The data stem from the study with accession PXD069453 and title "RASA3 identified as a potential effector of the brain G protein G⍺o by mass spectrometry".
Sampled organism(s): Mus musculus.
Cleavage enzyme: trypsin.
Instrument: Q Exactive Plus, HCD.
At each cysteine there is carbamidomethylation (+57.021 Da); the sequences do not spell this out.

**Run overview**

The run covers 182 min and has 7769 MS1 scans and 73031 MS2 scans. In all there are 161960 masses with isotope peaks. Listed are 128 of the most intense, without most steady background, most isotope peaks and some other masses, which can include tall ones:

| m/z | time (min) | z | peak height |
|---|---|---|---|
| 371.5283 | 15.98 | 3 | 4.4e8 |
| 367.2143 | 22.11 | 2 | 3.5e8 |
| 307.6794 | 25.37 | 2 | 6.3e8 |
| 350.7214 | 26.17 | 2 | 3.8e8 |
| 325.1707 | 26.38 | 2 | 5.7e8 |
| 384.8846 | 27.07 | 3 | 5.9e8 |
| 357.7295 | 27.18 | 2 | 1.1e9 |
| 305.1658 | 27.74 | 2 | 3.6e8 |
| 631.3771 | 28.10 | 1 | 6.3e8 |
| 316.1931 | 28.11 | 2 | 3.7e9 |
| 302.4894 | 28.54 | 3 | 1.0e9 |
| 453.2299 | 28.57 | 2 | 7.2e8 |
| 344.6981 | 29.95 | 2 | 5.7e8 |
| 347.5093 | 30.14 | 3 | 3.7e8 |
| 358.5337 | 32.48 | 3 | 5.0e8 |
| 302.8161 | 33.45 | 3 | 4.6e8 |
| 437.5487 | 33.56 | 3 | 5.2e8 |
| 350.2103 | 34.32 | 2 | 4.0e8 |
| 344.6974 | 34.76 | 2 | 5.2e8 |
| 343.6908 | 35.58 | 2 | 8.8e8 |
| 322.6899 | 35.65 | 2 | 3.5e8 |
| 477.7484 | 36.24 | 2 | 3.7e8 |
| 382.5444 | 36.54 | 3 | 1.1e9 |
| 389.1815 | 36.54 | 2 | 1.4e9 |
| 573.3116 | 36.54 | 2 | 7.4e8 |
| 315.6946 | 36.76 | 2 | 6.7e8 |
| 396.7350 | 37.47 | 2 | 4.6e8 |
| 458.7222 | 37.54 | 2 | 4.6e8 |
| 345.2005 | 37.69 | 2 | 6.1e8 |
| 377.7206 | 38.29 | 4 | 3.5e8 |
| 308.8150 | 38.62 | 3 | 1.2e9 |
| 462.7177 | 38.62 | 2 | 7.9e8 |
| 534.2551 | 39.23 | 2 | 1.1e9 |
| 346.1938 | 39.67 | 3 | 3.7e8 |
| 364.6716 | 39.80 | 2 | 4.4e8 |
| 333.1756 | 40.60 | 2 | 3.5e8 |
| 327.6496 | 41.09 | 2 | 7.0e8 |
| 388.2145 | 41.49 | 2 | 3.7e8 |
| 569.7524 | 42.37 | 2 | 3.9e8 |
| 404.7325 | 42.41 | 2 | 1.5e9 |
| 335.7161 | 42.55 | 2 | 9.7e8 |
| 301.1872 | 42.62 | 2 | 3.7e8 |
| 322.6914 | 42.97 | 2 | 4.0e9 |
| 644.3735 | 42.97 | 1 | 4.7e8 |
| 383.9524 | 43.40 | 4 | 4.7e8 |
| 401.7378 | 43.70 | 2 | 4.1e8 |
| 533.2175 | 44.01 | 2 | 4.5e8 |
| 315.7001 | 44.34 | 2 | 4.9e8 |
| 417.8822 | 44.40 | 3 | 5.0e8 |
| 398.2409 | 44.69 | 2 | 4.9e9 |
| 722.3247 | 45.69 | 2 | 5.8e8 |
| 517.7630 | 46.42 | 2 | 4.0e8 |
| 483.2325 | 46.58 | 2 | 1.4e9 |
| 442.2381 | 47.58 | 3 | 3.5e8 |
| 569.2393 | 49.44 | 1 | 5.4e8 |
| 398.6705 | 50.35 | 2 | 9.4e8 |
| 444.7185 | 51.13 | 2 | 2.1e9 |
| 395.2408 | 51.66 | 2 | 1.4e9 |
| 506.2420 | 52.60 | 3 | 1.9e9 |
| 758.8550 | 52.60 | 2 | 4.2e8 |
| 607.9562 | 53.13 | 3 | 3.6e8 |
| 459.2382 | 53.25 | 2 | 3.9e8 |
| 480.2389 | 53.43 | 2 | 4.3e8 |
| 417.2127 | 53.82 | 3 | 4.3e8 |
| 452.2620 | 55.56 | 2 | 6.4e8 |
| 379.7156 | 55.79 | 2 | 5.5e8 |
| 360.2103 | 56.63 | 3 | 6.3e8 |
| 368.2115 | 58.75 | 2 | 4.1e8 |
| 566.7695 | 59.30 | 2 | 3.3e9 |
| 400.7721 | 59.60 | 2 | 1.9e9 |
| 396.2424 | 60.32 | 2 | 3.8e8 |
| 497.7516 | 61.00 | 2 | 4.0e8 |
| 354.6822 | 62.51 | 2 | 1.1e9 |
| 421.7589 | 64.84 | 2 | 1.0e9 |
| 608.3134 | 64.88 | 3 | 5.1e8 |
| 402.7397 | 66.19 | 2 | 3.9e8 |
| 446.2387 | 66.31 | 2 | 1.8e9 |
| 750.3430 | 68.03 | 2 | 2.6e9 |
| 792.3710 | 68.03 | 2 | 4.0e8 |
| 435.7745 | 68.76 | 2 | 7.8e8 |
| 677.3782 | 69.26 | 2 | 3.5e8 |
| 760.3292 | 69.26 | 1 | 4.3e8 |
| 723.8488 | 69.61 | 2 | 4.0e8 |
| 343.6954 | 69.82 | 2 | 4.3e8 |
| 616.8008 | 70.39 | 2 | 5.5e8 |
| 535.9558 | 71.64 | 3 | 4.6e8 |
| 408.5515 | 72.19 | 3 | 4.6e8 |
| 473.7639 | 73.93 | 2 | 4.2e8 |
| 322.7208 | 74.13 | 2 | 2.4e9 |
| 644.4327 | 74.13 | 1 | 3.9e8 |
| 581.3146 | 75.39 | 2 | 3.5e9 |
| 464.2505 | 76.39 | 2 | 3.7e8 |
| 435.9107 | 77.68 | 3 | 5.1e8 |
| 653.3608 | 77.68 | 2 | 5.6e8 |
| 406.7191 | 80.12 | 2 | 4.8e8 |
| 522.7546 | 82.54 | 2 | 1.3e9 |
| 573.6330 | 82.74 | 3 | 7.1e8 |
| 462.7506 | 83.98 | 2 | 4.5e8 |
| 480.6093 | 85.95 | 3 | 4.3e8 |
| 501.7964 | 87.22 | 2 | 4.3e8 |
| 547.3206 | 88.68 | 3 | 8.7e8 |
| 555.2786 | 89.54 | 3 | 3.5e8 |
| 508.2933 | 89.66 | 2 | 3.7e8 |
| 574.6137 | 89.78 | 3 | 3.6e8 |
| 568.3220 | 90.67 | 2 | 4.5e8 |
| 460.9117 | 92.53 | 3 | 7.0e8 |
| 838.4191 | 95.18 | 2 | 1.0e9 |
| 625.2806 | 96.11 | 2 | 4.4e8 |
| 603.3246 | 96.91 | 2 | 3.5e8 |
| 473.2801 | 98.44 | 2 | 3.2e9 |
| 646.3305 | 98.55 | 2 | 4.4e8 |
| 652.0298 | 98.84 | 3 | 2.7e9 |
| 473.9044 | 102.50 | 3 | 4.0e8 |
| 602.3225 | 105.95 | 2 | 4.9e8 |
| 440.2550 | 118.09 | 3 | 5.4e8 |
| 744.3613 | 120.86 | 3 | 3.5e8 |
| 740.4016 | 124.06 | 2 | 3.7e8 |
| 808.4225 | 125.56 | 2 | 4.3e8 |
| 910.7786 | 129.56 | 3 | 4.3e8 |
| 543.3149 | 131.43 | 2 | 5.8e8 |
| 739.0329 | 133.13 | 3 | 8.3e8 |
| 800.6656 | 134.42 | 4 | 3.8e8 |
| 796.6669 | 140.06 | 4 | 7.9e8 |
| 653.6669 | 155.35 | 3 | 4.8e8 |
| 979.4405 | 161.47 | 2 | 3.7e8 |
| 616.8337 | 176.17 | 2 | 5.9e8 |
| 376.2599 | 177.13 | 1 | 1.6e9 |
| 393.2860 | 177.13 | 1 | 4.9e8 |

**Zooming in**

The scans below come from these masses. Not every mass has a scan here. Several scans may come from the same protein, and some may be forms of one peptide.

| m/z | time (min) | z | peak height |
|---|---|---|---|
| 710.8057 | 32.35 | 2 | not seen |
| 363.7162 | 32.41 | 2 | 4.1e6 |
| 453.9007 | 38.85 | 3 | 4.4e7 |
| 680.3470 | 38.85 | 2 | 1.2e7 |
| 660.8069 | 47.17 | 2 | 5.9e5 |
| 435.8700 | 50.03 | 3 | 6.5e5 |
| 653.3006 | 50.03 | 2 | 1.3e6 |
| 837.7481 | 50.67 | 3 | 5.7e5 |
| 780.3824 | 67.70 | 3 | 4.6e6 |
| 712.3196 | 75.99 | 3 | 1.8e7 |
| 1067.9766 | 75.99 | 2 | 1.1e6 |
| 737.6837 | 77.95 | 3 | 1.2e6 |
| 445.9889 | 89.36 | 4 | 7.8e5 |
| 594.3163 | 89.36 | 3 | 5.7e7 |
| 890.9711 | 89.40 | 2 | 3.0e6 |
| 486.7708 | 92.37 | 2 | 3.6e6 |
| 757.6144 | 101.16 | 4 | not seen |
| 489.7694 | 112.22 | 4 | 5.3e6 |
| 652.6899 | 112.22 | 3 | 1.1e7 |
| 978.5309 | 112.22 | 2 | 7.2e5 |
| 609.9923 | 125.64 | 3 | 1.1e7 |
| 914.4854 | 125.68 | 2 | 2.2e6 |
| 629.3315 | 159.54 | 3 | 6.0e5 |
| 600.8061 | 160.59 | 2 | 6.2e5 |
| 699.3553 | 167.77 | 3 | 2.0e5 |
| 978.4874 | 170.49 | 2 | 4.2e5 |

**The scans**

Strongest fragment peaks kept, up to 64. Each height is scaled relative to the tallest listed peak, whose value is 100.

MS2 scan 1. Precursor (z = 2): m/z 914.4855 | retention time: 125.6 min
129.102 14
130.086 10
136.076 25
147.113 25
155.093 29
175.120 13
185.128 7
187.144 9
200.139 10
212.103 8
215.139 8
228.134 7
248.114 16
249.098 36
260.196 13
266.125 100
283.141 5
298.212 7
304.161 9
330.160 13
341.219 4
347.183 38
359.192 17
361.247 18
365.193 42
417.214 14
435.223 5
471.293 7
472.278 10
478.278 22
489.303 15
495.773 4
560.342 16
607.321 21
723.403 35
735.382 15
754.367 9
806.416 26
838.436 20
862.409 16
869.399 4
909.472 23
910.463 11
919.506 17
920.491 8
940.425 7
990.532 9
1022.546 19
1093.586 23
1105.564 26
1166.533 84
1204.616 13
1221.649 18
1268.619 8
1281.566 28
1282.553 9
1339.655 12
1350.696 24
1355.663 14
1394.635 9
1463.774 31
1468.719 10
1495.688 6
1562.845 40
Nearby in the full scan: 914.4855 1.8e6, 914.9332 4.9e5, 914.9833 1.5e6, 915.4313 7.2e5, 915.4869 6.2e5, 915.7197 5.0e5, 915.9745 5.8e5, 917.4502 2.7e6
Explained peaks:
mz,ion
266.125,b2
365.193,b3
1562.845,y14
347.183,b3-H2O
249.098,b2-NH3
723.403,y6
1463.774,y13
1105.564,b10
806.416,b7
147.113,y1
136.076,imm(Y)
1350.696,y12
1093.586,y10
909.472,y8
478.278,b4
607.321,b5
838.436,y7
1022.546,y9
1221.649,y11
361.247,y3
919.506,b8
560.342,y5
248.114,b2-H2O
735.382,b6
489.303,y4
129.102,y1-H2O
260.196,y2
1204.616,y11-NH3
1339.655,b12
200.139,int(QV-CO)
130.086,y1-NH3
472.278,y4-NH3
990.532,b9
187.144,int(TI-CO)
215.139,int(TI)
1268.619,b11
185.128,int(AL)
228.134,int(QV)
471.293,y4-H2O
341.219,int(QVL)
495.773,b9 2+
Putative peptide: HQVLEQALADYAQTIK
Confidence in the match: very strong
Also possible: -
From: Spectrin beta chain (Sptbn2, Q68FG2)

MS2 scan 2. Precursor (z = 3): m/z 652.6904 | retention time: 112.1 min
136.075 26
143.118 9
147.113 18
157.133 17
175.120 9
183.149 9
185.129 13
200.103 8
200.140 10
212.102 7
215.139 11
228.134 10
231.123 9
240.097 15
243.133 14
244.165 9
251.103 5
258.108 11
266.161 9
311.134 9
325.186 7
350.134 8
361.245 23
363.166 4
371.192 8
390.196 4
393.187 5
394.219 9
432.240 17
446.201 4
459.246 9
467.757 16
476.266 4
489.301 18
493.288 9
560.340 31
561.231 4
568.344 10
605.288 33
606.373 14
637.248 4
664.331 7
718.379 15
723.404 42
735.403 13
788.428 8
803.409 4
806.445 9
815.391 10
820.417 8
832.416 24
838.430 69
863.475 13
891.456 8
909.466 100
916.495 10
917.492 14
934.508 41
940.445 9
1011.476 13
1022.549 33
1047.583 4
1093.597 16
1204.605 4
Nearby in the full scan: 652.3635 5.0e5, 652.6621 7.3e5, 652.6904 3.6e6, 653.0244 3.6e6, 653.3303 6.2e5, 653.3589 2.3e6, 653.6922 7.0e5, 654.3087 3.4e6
Relative to scan 1, the neutral mass is about 128.09 Da heavier. Shared peaks include that scan's y3, y4, y5, y6, y7, y8, y9 and y10. Shifted by that mass: that scan's b2 to 394.219 (b3 here), b3 to 493.288 (b4 here), b4 to 606.373 (b5 here), b6 to 863.475 (b7 here), b7 to 934.508 (b8 here).
Explained peaks:
mz,ion
909.466,y8
838.430,y7
723.404,y6
934.508,b8
1022.549,y9
560.340,y5
136.075,imm(Y)
361.245,y3
147.113,y1
489.301,y4
432.240,b7 2+
157.133,int(AL-CO)
1093.597,y10
467.757,b8 2+
240.097,int(EQ-H2O)
243.133,int(LE)
606.373,b5
917.492,b8-NH3
185.129,int(AL)
863.475,b7
215.139,int(TI)
258.108,int(EQ)
200.140,int(QV-CO)
916.495,b8-H2O
228.134,int(QV)
394.219,b3
459.246,b8-NH3 2+
266.161,b2
493.288,b4
350.134,int(ADY)
200.103,int(QA)
891.456,y8-H2O
820.417,y7-H2O
371.192,int(LEQ)
363.166,int(YAQ)
1047.583,b9
476.266,b4-NH3
Putative peptide: KHQVLEQALADYAQTIK
Confidence in the match: very strong
Also possible: -
From: Spectrin beta chain (Sptbn2, Q68FG2)

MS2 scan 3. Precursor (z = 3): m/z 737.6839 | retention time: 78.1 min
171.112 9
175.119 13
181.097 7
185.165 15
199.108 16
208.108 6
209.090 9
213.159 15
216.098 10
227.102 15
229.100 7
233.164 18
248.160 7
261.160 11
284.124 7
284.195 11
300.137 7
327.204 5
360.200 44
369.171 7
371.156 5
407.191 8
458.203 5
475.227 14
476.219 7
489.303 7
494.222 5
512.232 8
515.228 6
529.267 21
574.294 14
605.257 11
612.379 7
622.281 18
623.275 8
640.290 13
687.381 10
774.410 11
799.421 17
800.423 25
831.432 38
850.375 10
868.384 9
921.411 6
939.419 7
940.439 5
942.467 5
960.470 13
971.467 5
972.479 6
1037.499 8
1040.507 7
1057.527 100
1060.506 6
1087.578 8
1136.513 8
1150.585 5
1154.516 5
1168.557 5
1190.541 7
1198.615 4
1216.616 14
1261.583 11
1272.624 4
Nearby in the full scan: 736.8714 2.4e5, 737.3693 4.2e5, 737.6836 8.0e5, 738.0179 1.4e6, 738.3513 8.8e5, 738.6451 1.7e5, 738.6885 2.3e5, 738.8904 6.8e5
Explained peaks:
mz,ion
1057.527,y10
360.200,y3
831.432,y8
529.267,y10 2+
622.281,b6-H2O
199.108,int(PT)
213.159,int(LV)
227.102,int(EP)
185.165,int(LV-CO)
574.294,y5
475.227,y4
640.290,b6
960.470,y9
175.119,y1
774.410,y7
687.381,y6
216.098,int(SQ)
850.375,b8-H2O
171.112,int(PT-CO)
868.384,b8
209.090,b2-NH3
512.232,int(PPTSE)
623.275,b6-NH3
1136.513,b11-H2O
407.191,b4-NH3
1040.507,y10-NH3
284.124,int(PEG)
181.097,int(PT-H2O)
939.419,b9
300.137,int(PMA)
229.100,int(PM)
921.411,b9-H2O
208.108,b2-H2O
515.228,int(PMASQ)
371.156,int(PEGS)
458.203,y4-NH3
1154.516,b11
494.222,b5-NH3
1168.557,y11-NH3
942.467,y9-H2O
1272.624,y12
Putative peptide: QPPTSEPMASQPEGSLVDGQR
Confidence in the match: very strong
Also possible: -
From: Spectrin beta chain (Sptbn2, Q68FG2)

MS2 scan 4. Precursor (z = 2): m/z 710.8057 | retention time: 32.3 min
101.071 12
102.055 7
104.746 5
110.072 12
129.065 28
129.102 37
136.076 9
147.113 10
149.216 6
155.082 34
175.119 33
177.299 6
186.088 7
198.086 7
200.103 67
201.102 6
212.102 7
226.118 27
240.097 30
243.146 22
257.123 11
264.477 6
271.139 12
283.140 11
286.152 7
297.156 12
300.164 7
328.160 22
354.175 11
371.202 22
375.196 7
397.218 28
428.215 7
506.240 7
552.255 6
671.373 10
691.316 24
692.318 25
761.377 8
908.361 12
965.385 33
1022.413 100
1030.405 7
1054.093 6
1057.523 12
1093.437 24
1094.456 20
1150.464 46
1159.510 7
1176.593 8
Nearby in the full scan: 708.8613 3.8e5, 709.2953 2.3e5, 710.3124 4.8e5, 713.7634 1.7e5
Explained peaks:
mz,ion
1022.413,y11
200.103,b3
1150.464,y13
965.385,y10
175.119,y1
129.065,b2
691.316,y7
1093.437,y12
243.146,a4
328.160,b5
101.071,a2
908.361,y9
271.139,b4
257.123,int(GAAG)
375.196,y3
186.088,int(GAG)
300.164,a5
506.240,y4
102.055,imm(E)
286.152,y2-H2O
552.255,b9-H2O
Putative peptide: AGAAGAGGGCGGAMAER
Confidence in the match: very strong
Also possible: -
From: Isoform 3 of Echinoderm microtubule-associated protein-like 2 (Eml2, Q7TNG5-3)

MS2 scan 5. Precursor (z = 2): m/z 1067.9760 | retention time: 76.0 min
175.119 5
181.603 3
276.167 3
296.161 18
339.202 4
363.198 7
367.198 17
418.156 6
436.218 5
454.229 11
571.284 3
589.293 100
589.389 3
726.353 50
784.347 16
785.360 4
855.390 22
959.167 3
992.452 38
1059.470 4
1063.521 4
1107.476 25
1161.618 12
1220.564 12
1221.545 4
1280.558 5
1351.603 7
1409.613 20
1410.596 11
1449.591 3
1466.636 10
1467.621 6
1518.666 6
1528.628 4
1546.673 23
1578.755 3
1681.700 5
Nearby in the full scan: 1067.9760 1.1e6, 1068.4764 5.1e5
Explained peaks:
mz,ion
589.293,y5
726.353,y6
992.452,y8
1107.476,y9
1546.673,b14
855.390,y7
1409.613,b13
296.161,b3
367.198,b4
784.347,b8
1220.564,y10
454.229,b5
1466.636,y12
1351.603,y11
363.198,y3
418.156,int(SSQD)
1518.666,a14
175.119,y1
1280.558,b12
436.218,b5-H2O
339.202,a4
1059.470,prec-NH3 2+
571.284,y5-H2O
1449.591,y12-NH3
276.167,y2
Putative peptide: (pyro)-QLAASSQDMIDHEHPESTR
Confidence in the match: very strong
Also possible: -
From: Spectrin beta chain (Sptbn2, Q68FG2)

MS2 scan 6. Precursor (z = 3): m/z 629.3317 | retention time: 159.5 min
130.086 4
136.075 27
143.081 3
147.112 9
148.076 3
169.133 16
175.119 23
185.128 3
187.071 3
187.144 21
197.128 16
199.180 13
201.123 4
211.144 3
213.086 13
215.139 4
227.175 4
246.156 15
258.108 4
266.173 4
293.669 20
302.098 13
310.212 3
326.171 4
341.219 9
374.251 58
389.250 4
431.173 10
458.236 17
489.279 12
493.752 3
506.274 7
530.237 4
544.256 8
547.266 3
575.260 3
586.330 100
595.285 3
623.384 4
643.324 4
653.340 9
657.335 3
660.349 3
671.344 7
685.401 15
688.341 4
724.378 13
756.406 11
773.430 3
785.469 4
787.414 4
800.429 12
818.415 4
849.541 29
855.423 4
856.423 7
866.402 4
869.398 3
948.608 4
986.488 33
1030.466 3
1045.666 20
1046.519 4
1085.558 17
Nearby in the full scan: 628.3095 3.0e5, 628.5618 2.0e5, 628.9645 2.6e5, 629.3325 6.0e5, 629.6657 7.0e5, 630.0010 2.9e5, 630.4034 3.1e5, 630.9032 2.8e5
Explained peaks: -
Putative peptide: no confident match

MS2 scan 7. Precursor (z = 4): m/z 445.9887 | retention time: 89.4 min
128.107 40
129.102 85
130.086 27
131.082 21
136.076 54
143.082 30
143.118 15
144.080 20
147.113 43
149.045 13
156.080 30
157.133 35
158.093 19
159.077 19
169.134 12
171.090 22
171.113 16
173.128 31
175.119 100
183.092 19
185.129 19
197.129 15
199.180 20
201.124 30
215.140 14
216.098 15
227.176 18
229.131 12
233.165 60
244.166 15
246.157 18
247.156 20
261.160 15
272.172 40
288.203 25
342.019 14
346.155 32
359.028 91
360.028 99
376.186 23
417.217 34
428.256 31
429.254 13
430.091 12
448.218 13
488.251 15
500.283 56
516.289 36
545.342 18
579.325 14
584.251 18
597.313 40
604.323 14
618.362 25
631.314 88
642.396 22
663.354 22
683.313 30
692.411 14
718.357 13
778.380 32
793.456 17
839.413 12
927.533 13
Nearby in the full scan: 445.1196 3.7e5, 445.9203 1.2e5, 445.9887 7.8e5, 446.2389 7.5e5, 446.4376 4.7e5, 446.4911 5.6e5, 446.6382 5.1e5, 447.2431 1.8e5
Explained peaks:
mz,ion
175.119,y1
136.076,imm(Y)
428.256,y4-H2O
143.082,b2
642.396,y6
158.093,y1-NH3
545.342,y5
246.157,y2
927.533,y9
229.131,y2-NH3
Putative peptide: AASAGVPYHGEVPVSLAR
Confidence in the match: strong
Also possible: -
From: Spectrin beta chain (Sptbn2, Q68FG2)

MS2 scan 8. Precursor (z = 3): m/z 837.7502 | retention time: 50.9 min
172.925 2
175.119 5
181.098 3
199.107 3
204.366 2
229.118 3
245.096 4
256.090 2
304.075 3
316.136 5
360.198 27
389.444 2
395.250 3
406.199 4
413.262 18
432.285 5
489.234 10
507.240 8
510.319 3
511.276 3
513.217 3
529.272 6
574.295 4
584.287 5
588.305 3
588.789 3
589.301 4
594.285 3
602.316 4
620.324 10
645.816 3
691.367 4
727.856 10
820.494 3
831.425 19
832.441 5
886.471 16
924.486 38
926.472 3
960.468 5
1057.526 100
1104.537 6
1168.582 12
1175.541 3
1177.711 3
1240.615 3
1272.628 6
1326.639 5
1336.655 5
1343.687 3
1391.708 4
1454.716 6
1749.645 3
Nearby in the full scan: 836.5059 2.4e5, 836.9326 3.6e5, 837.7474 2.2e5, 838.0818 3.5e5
Against scan 3, the neutral mass is about 300.20 Da heavier. Shared peaks include scan 3's y1, y3, y5, y8, y9, y10, y10 2+ and y12. Shifted by that mass: that scan's b8 to 1168.582 (b10 here), b11 to 1454.716 (b13 here).
Explained peaks:
mz,ion
1057.526,y10
924.486,b8
360.198,y3
831.425,y8
413.262,b3
1168.582,b10
727.856,b13 2+
1272.628,y12
529.272,y10 2+
1454.716,b13
175.119,y1
1326.639,b12
584.287,y11-H2O 2+
960.468,y9
245.096,int(PM(ox))
574.295,y5
511.276,b9 2+
395.250,b3-H2O
199.107,int(PT)
510.319,b4
181.098,int(PT-H2O)
Putative peptide: RKQPPTSEPM(ox)ASQPEGSLVDGQR
Confidence in the match: very strong
Also possible: -
From: Spectrin beta chain (Sptbn2, Q68FG2)

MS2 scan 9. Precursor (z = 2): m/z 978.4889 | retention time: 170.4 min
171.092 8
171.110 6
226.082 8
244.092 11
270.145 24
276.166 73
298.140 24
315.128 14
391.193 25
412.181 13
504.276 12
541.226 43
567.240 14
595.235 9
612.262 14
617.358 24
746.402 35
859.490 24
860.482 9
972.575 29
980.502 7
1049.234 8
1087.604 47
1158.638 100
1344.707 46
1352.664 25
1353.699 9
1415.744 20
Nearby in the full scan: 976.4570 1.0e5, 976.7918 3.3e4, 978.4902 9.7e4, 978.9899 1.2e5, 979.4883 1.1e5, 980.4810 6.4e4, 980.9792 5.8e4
Explained peaks:
mz,ion
1158.638,y10
276.166,y2
1087.604,y9
1344.707,y11
541.226,b5
746.402,y6
972.575,y8
391.193,y3
859.490,y7
298.140,b3
270.145,a3
617.358,y5
1415.744,y12
315.128,int(NEA)
612.262,b6
412.181,b4
504.276,y4
244.092,int(NE)
595.235,b6-NH3
226.082,int(NE-H2O)
Putative peptide: D(-h2o)SLNEAWADLLELLDTR
Confidence in the match: weak
Also possible: DS(-h2o)LNEAWADLLELLDTR [weak]; DSLNE(-h2o)AWADLLELLDTR [very weak]
From: Spectrin beta chain (Sptbn2, Q68FG2)

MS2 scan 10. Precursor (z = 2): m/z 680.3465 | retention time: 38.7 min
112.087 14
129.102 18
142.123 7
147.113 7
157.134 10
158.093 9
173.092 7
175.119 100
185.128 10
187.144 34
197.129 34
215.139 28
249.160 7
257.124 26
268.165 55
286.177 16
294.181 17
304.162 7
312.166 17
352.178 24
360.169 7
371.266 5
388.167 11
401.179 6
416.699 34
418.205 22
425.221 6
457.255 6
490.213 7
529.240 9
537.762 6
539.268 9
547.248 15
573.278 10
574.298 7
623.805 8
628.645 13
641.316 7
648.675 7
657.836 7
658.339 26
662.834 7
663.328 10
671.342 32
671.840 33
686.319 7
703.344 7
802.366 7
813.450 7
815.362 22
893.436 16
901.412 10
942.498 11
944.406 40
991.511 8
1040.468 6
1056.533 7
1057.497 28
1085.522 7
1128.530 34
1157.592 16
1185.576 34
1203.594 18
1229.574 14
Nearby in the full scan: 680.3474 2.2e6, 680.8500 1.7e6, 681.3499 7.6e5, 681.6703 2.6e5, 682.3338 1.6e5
Explained peaks:
mz,ion
175.119,y1
268.165,b3-H2O
944.406,y7-NH3
197.129,b2-H2O
416.699,y6 2+
1185.576,b10
187.144,a2
1128.530,y9-NH3
671.840,prec-NH3 2+
671.342,prec-H2O 2+
215.139,b2
1057.497,y8-NH3
352.178,y5 2+
815.362,y6-NH3
418.205,y3
286.177,b3
547.248,y4
112.087,imm(R-NH3)
1229.574,y10-NH3
942.498,b8
185.128,int(AL)
157.134,int(AL-CO)
573.278,y9 2+
529.240,y4-H2O
158.093,y1-NH3
623.805,y10 2+
686.319,y5-NH3
173.092,int(TA)
1056.533,b9
703.344,y5
813.450,b7
304.162,y2
537.762,y8 2+
401.179,y3-NH3
Putative peptide: LTALEERENER
Confidence in the match: very strong
Also possible: -
From: Spectrin beta chain (Sptbn2, Q68FG2)

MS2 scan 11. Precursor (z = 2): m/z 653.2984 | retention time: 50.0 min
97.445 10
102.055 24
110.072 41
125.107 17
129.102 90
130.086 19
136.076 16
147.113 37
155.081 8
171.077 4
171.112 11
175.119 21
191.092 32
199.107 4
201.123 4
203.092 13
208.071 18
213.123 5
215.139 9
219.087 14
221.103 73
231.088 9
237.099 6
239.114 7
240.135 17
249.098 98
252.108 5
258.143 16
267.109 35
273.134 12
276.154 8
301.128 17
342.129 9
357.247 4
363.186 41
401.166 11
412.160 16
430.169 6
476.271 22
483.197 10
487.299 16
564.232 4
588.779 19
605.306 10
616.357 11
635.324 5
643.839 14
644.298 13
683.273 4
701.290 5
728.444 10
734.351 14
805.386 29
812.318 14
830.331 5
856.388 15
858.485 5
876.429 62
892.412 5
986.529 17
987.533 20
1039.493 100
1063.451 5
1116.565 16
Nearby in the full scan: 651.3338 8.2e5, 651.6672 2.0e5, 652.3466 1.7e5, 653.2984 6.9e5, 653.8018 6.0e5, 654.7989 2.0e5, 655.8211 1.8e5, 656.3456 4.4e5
Explained peaks:
mz,ion
1039.493,y9
249.098,b2-H2O
129.102,y1-H2O
876.429,y8
110.072,imm(H)
363.186,y3
147.113,y1
267.109,b2
805.386,y7
102.055,a1
476.271,y4
130.086,y1-NH3
588.779,y10 2+
301.128,int(HY)
258.143,y2-H2O
412.160,b3-H2O
136.076,imm(Y)
812.318,b7-H2O
734.351,y6
644.298,prec-H2O 2+
273.134,int(HY-CO)
401.166,int(AAEE)
483.197,b4-H2O
276.154,y2
239.114,a2
430.169,b3
701.290,b6
830.331,b7
201.123,int(IS)
683.273,b6-H2O
Putative peptide: (ac)-SHYAAEEISEK
Confidence in the match: strong
Also possible: -
From: Spectrin beta chain (Sptbn2, Q68FG2)

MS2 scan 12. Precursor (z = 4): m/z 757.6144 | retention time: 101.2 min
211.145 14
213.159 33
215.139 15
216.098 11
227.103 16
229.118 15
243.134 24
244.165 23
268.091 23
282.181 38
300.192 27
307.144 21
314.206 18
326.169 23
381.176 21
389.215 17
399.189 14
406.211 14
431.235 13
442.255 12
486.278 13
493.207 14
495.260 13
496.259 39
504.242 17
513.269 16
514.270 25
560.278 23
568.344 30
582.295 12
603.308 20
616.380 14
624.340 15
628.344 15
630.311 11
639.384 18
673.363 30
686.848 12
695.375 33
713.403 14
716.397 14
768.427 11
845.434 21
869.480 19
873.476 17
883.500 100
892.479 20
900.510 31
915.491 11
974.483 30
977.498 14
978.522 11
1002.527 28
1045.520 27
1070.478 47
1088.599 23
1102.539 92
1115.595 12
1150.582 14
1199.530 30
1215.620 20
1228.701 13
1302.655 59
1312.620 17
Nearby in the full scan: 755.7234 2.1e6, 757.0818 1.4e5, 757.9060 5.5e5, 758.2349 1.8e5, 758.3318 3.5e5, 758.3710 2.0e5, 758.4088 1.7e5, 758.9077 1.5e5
Explained peaks:
mz,ion
883.500,y7
695.375,b7
673.363,y5
560.278,y4
624.340,b6
211.145,b2
1150.582,b12
431.235,y3
442.255,y7 2+
768.427,y6-H2O
978.522,b10
Putative peptide: LPPSTQAPSVN(deam)GVCTDTDSSQPLLEQQR with an M+1 precursor
Confidence in the match: strong
Also possible: -
From: Spectrin beta chain (Sptbn2, Q68FG2)

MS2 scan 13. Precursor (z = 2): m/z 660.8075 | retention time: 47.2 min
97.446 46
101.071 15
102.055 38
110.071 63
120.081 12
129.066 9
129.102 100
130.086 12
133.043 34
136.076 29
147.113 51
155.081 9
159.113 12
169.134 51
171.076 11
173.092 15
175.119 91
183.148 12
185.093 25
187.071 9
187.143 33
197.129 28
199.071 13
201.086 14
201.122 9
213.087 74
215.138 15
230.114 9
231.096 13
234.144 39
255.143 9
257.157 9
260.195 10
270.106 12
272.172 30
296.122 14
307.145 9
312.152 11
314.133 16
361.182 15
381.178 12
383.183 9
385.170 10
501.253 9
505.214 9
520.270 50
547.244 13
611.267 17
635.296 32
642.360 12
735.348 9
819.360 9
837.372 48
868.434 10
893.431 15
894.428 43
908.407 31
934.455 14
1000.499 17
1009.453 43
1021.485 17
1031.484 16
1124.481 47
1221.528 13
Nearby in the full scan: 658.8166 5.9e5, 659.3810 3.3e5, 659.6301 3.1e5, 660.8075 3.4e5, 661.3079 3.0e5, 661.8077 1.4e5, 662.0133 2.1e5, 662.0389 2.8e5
Explained peaks:
mz,ion
129.102,y1-H2O
147.113,y1
169.134,a2
520.270,y5
837.372,y7
1124.481,y10
1009.453,y9
234.144,y2
635.296,y6
908.407,y8
197.129,b2
611.267,y11 2+
314.133,int(PDT)
101.071,imm(Q)
296.122,int(PDT-H2O)
1221.528,y11
130.086,y1-NH3
312.152,b3
385.170,int(PDTA)
819.360,y7-H2O
Putative peptide: VPDTAW(ox)DGTQSK
Confidence in the match: strong
Also possible: -
From: Spectrin beta chain (Sptbn2, Q68FG2)

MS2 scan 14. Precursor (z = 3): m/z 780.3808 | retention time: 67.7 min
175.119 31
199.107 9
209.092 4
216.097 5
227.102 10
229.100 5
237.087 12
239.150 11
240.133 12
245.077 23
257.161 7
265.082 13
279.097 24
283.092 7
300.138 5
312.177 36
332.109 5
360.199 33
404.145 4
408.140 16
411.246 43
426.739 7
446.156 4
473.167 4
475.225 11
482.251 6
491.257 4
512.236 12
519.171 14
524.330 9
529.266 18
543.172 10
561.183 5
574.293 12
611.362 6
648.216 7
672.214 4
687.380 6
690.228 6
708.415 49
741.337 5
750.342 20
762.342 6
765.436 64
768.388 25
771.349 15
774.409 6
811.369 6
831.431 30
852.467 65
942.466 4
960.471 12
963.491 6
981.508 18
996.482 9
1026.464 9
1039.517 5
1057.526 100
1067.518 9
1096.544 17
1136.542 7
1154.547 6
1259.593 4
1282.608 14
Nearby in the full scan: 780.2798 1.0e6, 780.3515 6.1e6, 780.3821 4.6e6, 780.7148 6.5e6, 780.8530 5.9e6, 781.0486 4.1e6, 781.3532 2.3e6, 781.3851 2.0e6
Against scan 3, the neutral mass is about 128.09 Da heavier. Shared peaks include that scan's y4, y5, y6, y7, y8, y9, y10 and y10 2+. Shifted by that mass: that scan's b6 to 768.388 (b7 here), b8 to 996.482 (b9 here), b9 to 1067.518 (b10 here), b11 to 1282.608 (b12 here).
Explained peaks:
mz,ion
1057.526,y10
360.199,y3
175.119,y1
831.431,y8
768.388,b7
529.266,y10 2+
1282.608,b12
960.471,y9
574.293,y5
512.236,int(PPTSE)
240.133,b2-NH3
475.225,y4
239.150,b2-H2O
996.482,b9
1067.518,b10
1136.542,b11-H2O
257.161,b2
687.380,y6
1154.547,b11
774.409,y7
300.138,int(PMA)
1039.517,y10-H2O
942.466,y9-H2O
Putative peptide: KQPPTSEPMASQPEGSLVDGQR
Confidence in the match: very strong
Also possible: -
From: Spectrin beta chain (Sptbn2, Q68FG2)

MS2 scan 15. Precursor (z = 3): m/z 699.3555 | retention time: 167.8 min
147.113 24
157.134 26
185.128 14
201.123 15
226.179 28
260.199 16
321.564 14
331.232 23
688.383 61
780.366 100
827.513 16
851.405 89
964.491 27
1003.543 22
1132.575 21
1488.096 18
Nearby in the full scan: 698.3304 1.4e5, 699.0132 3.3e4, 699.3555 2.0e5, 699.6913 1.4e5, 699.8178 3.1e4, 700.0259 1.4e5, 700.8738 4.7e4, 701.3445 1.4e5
Explained peaks:
mz,ion
780.366,b6
851.405,b7
688.383,y6
964.491,b8
157.134,int(AL-CO)
147.113,y1
331.232,y3
1003.543,y9
1132.575,y10
260.199,y2
201.123,int(SL)
185.128,int(AL)
Putative peptide: FRDFVDALEDSLEEVALK
Confidence in the match: strong
Also possible: -
From: Pre-B-cell leukemia transcription factor-interacting protein 1 (Pbxip1, Q3TVI8)

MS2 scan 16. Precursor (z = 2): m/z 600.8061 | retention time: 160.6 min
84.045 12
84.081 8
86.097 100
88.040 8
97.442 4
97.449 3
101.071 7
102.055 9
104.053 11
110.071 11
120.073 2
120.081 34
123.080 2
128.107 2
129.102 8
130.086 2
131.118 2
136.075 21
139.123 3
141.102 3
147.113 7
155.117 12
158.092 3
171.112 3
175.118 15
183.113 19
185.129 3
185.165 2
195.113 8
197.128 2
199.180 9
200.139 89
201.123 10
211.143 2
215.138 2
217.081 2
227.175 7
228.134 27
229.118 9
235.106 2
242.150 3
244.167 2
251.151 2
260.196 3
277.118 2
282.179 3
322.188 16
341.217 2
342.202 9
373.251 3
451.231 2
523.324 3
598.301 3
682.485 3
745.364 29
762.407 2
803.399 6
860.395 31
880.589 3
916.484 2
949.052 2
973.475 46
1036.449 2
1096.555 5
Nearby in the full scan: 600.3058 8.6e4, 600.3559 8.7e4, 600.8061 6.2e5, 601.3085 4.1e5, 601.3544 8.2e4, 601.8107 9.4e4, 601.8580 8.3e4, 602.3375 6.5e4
Explained peaks:
mz,ion
86.097,imm(L/I)
200.139,a2
973.475,y7
120.081,imm(F)
860.395,y6
745.364,y5
228.134,b2
322.188,y2
175.118,y1
84.045,imm(E-H2O)
201.123,int(ID-CO)
102.055,imm(E)
199.180,int(II-CO)
342.202,int(IID)
229.118,int(ID)
88.040,imm(D)
227.175,int(II)
598.301,y4
158.092,y1-NH3
341.217,b3
277.118,int(FE)
451.231,y3
Putative peptide: NIIDFFEFR
Confidence in the match: very strong
Also possible: -
From: Palmitoyltransferase ZDHHC17 (Zdhhc17, Q80TN5)

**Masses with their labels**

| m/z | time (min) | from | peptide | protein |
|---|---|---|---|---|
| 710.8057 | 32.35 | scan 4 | AGAAGAGGGCGGAMAER | Eml2 |
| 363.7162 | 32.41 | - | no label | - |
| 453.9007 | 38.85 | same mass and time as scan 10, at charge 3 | LTALEERENER | Sptbn2 |
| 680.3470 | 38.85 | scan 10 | LTALEERENER | Sptbn2 |
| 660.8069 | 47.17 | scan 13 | VPDTAW(ox)DGTQSK | Sptbn2 |
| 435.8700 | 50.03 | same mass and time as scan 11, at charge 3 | (ac)-SHYAAEEISEK | Sptbn2 |
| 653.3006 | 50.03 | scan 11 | (ac)-SHYAAEEISEK | Sptbn2 |
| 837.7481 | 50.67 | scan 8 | RKQPPTSEPM(ox)ASQPEGSLVDGQR | Sptbn2 |
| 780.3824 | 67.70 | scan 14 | KQPPTSEPMASQPEGSLVDGQR | Sptbn2 |
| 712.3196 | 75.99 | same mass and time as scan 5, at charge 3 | (pyro)-QLAASSQDMIDHEHPESTR | Sptbn2 |
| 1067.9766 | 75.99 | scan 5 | (pyro)-QLAASSQDMIDHEHPESTR | Sptbn2 |
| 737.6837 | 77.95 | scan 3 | QPPTSEPMASQPEGSLVDGQR | Sptbn2 |
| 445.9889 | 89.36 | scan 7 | AASAGVPYHGEVPVSLAR | Sptbn2 |
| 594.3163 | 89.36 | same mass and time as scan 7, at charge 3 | AASAGVPYHGEVPVSLAR | Sptbn2 |
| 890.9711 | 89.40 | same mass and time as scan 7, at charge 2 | AASAGVPYHGEVPVSLAR | Sptbn2 |
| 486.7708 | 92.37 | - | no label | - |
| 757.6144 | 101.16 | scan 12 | LPPSTQAPSVN(deam)GVCTDTDSSQPLLEQQR with an M+1 precursor | Sptbn2 |
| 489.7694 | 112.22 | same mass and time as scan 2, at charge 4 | KHQVLEQALADYAQTIK | Sptbn2 |
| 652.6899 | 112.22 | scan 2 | KHQVLEQALADYAQTIK | Sptbn2 |
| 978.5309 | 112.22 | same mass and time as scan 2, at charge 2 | KHQVLEQALADYAQTIK | Sptbn2 |
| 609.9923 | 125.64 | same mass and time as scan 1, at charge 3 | HQVLEQALADYAQTIK | Sptbn2 |
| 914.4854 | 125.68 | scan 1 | HQVLEQALADYAQTIK | Sptbn2 |
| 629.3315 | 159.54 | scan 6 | no label | - |
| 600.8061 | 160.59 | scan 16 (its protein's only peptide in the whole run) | NIIDFFEFR | Zdhhc17 (rests on one peptide) |
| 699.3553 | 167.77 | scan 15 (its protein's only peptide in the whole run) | FRDFVDALEDSLEEVALK | Pbxip1 (rests on one peptide) |
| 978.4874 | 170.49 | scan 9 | D(-h2o)SLNEAWADLLELLDTR (site uncertain) | Sptbn2 |

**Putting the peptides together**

- Scans 1, 2, 3, 5, 7, 8, 9, 10, 11, 12, 13 and 14: 12 peptides of Spectrin beta chain (Sptbn2, Q68FG2). These scans cover residues 1629-1664, 1777-1793, 1977-1987, 2075-2085, 2095-2157 and 2263-2280 of its 2388 residues.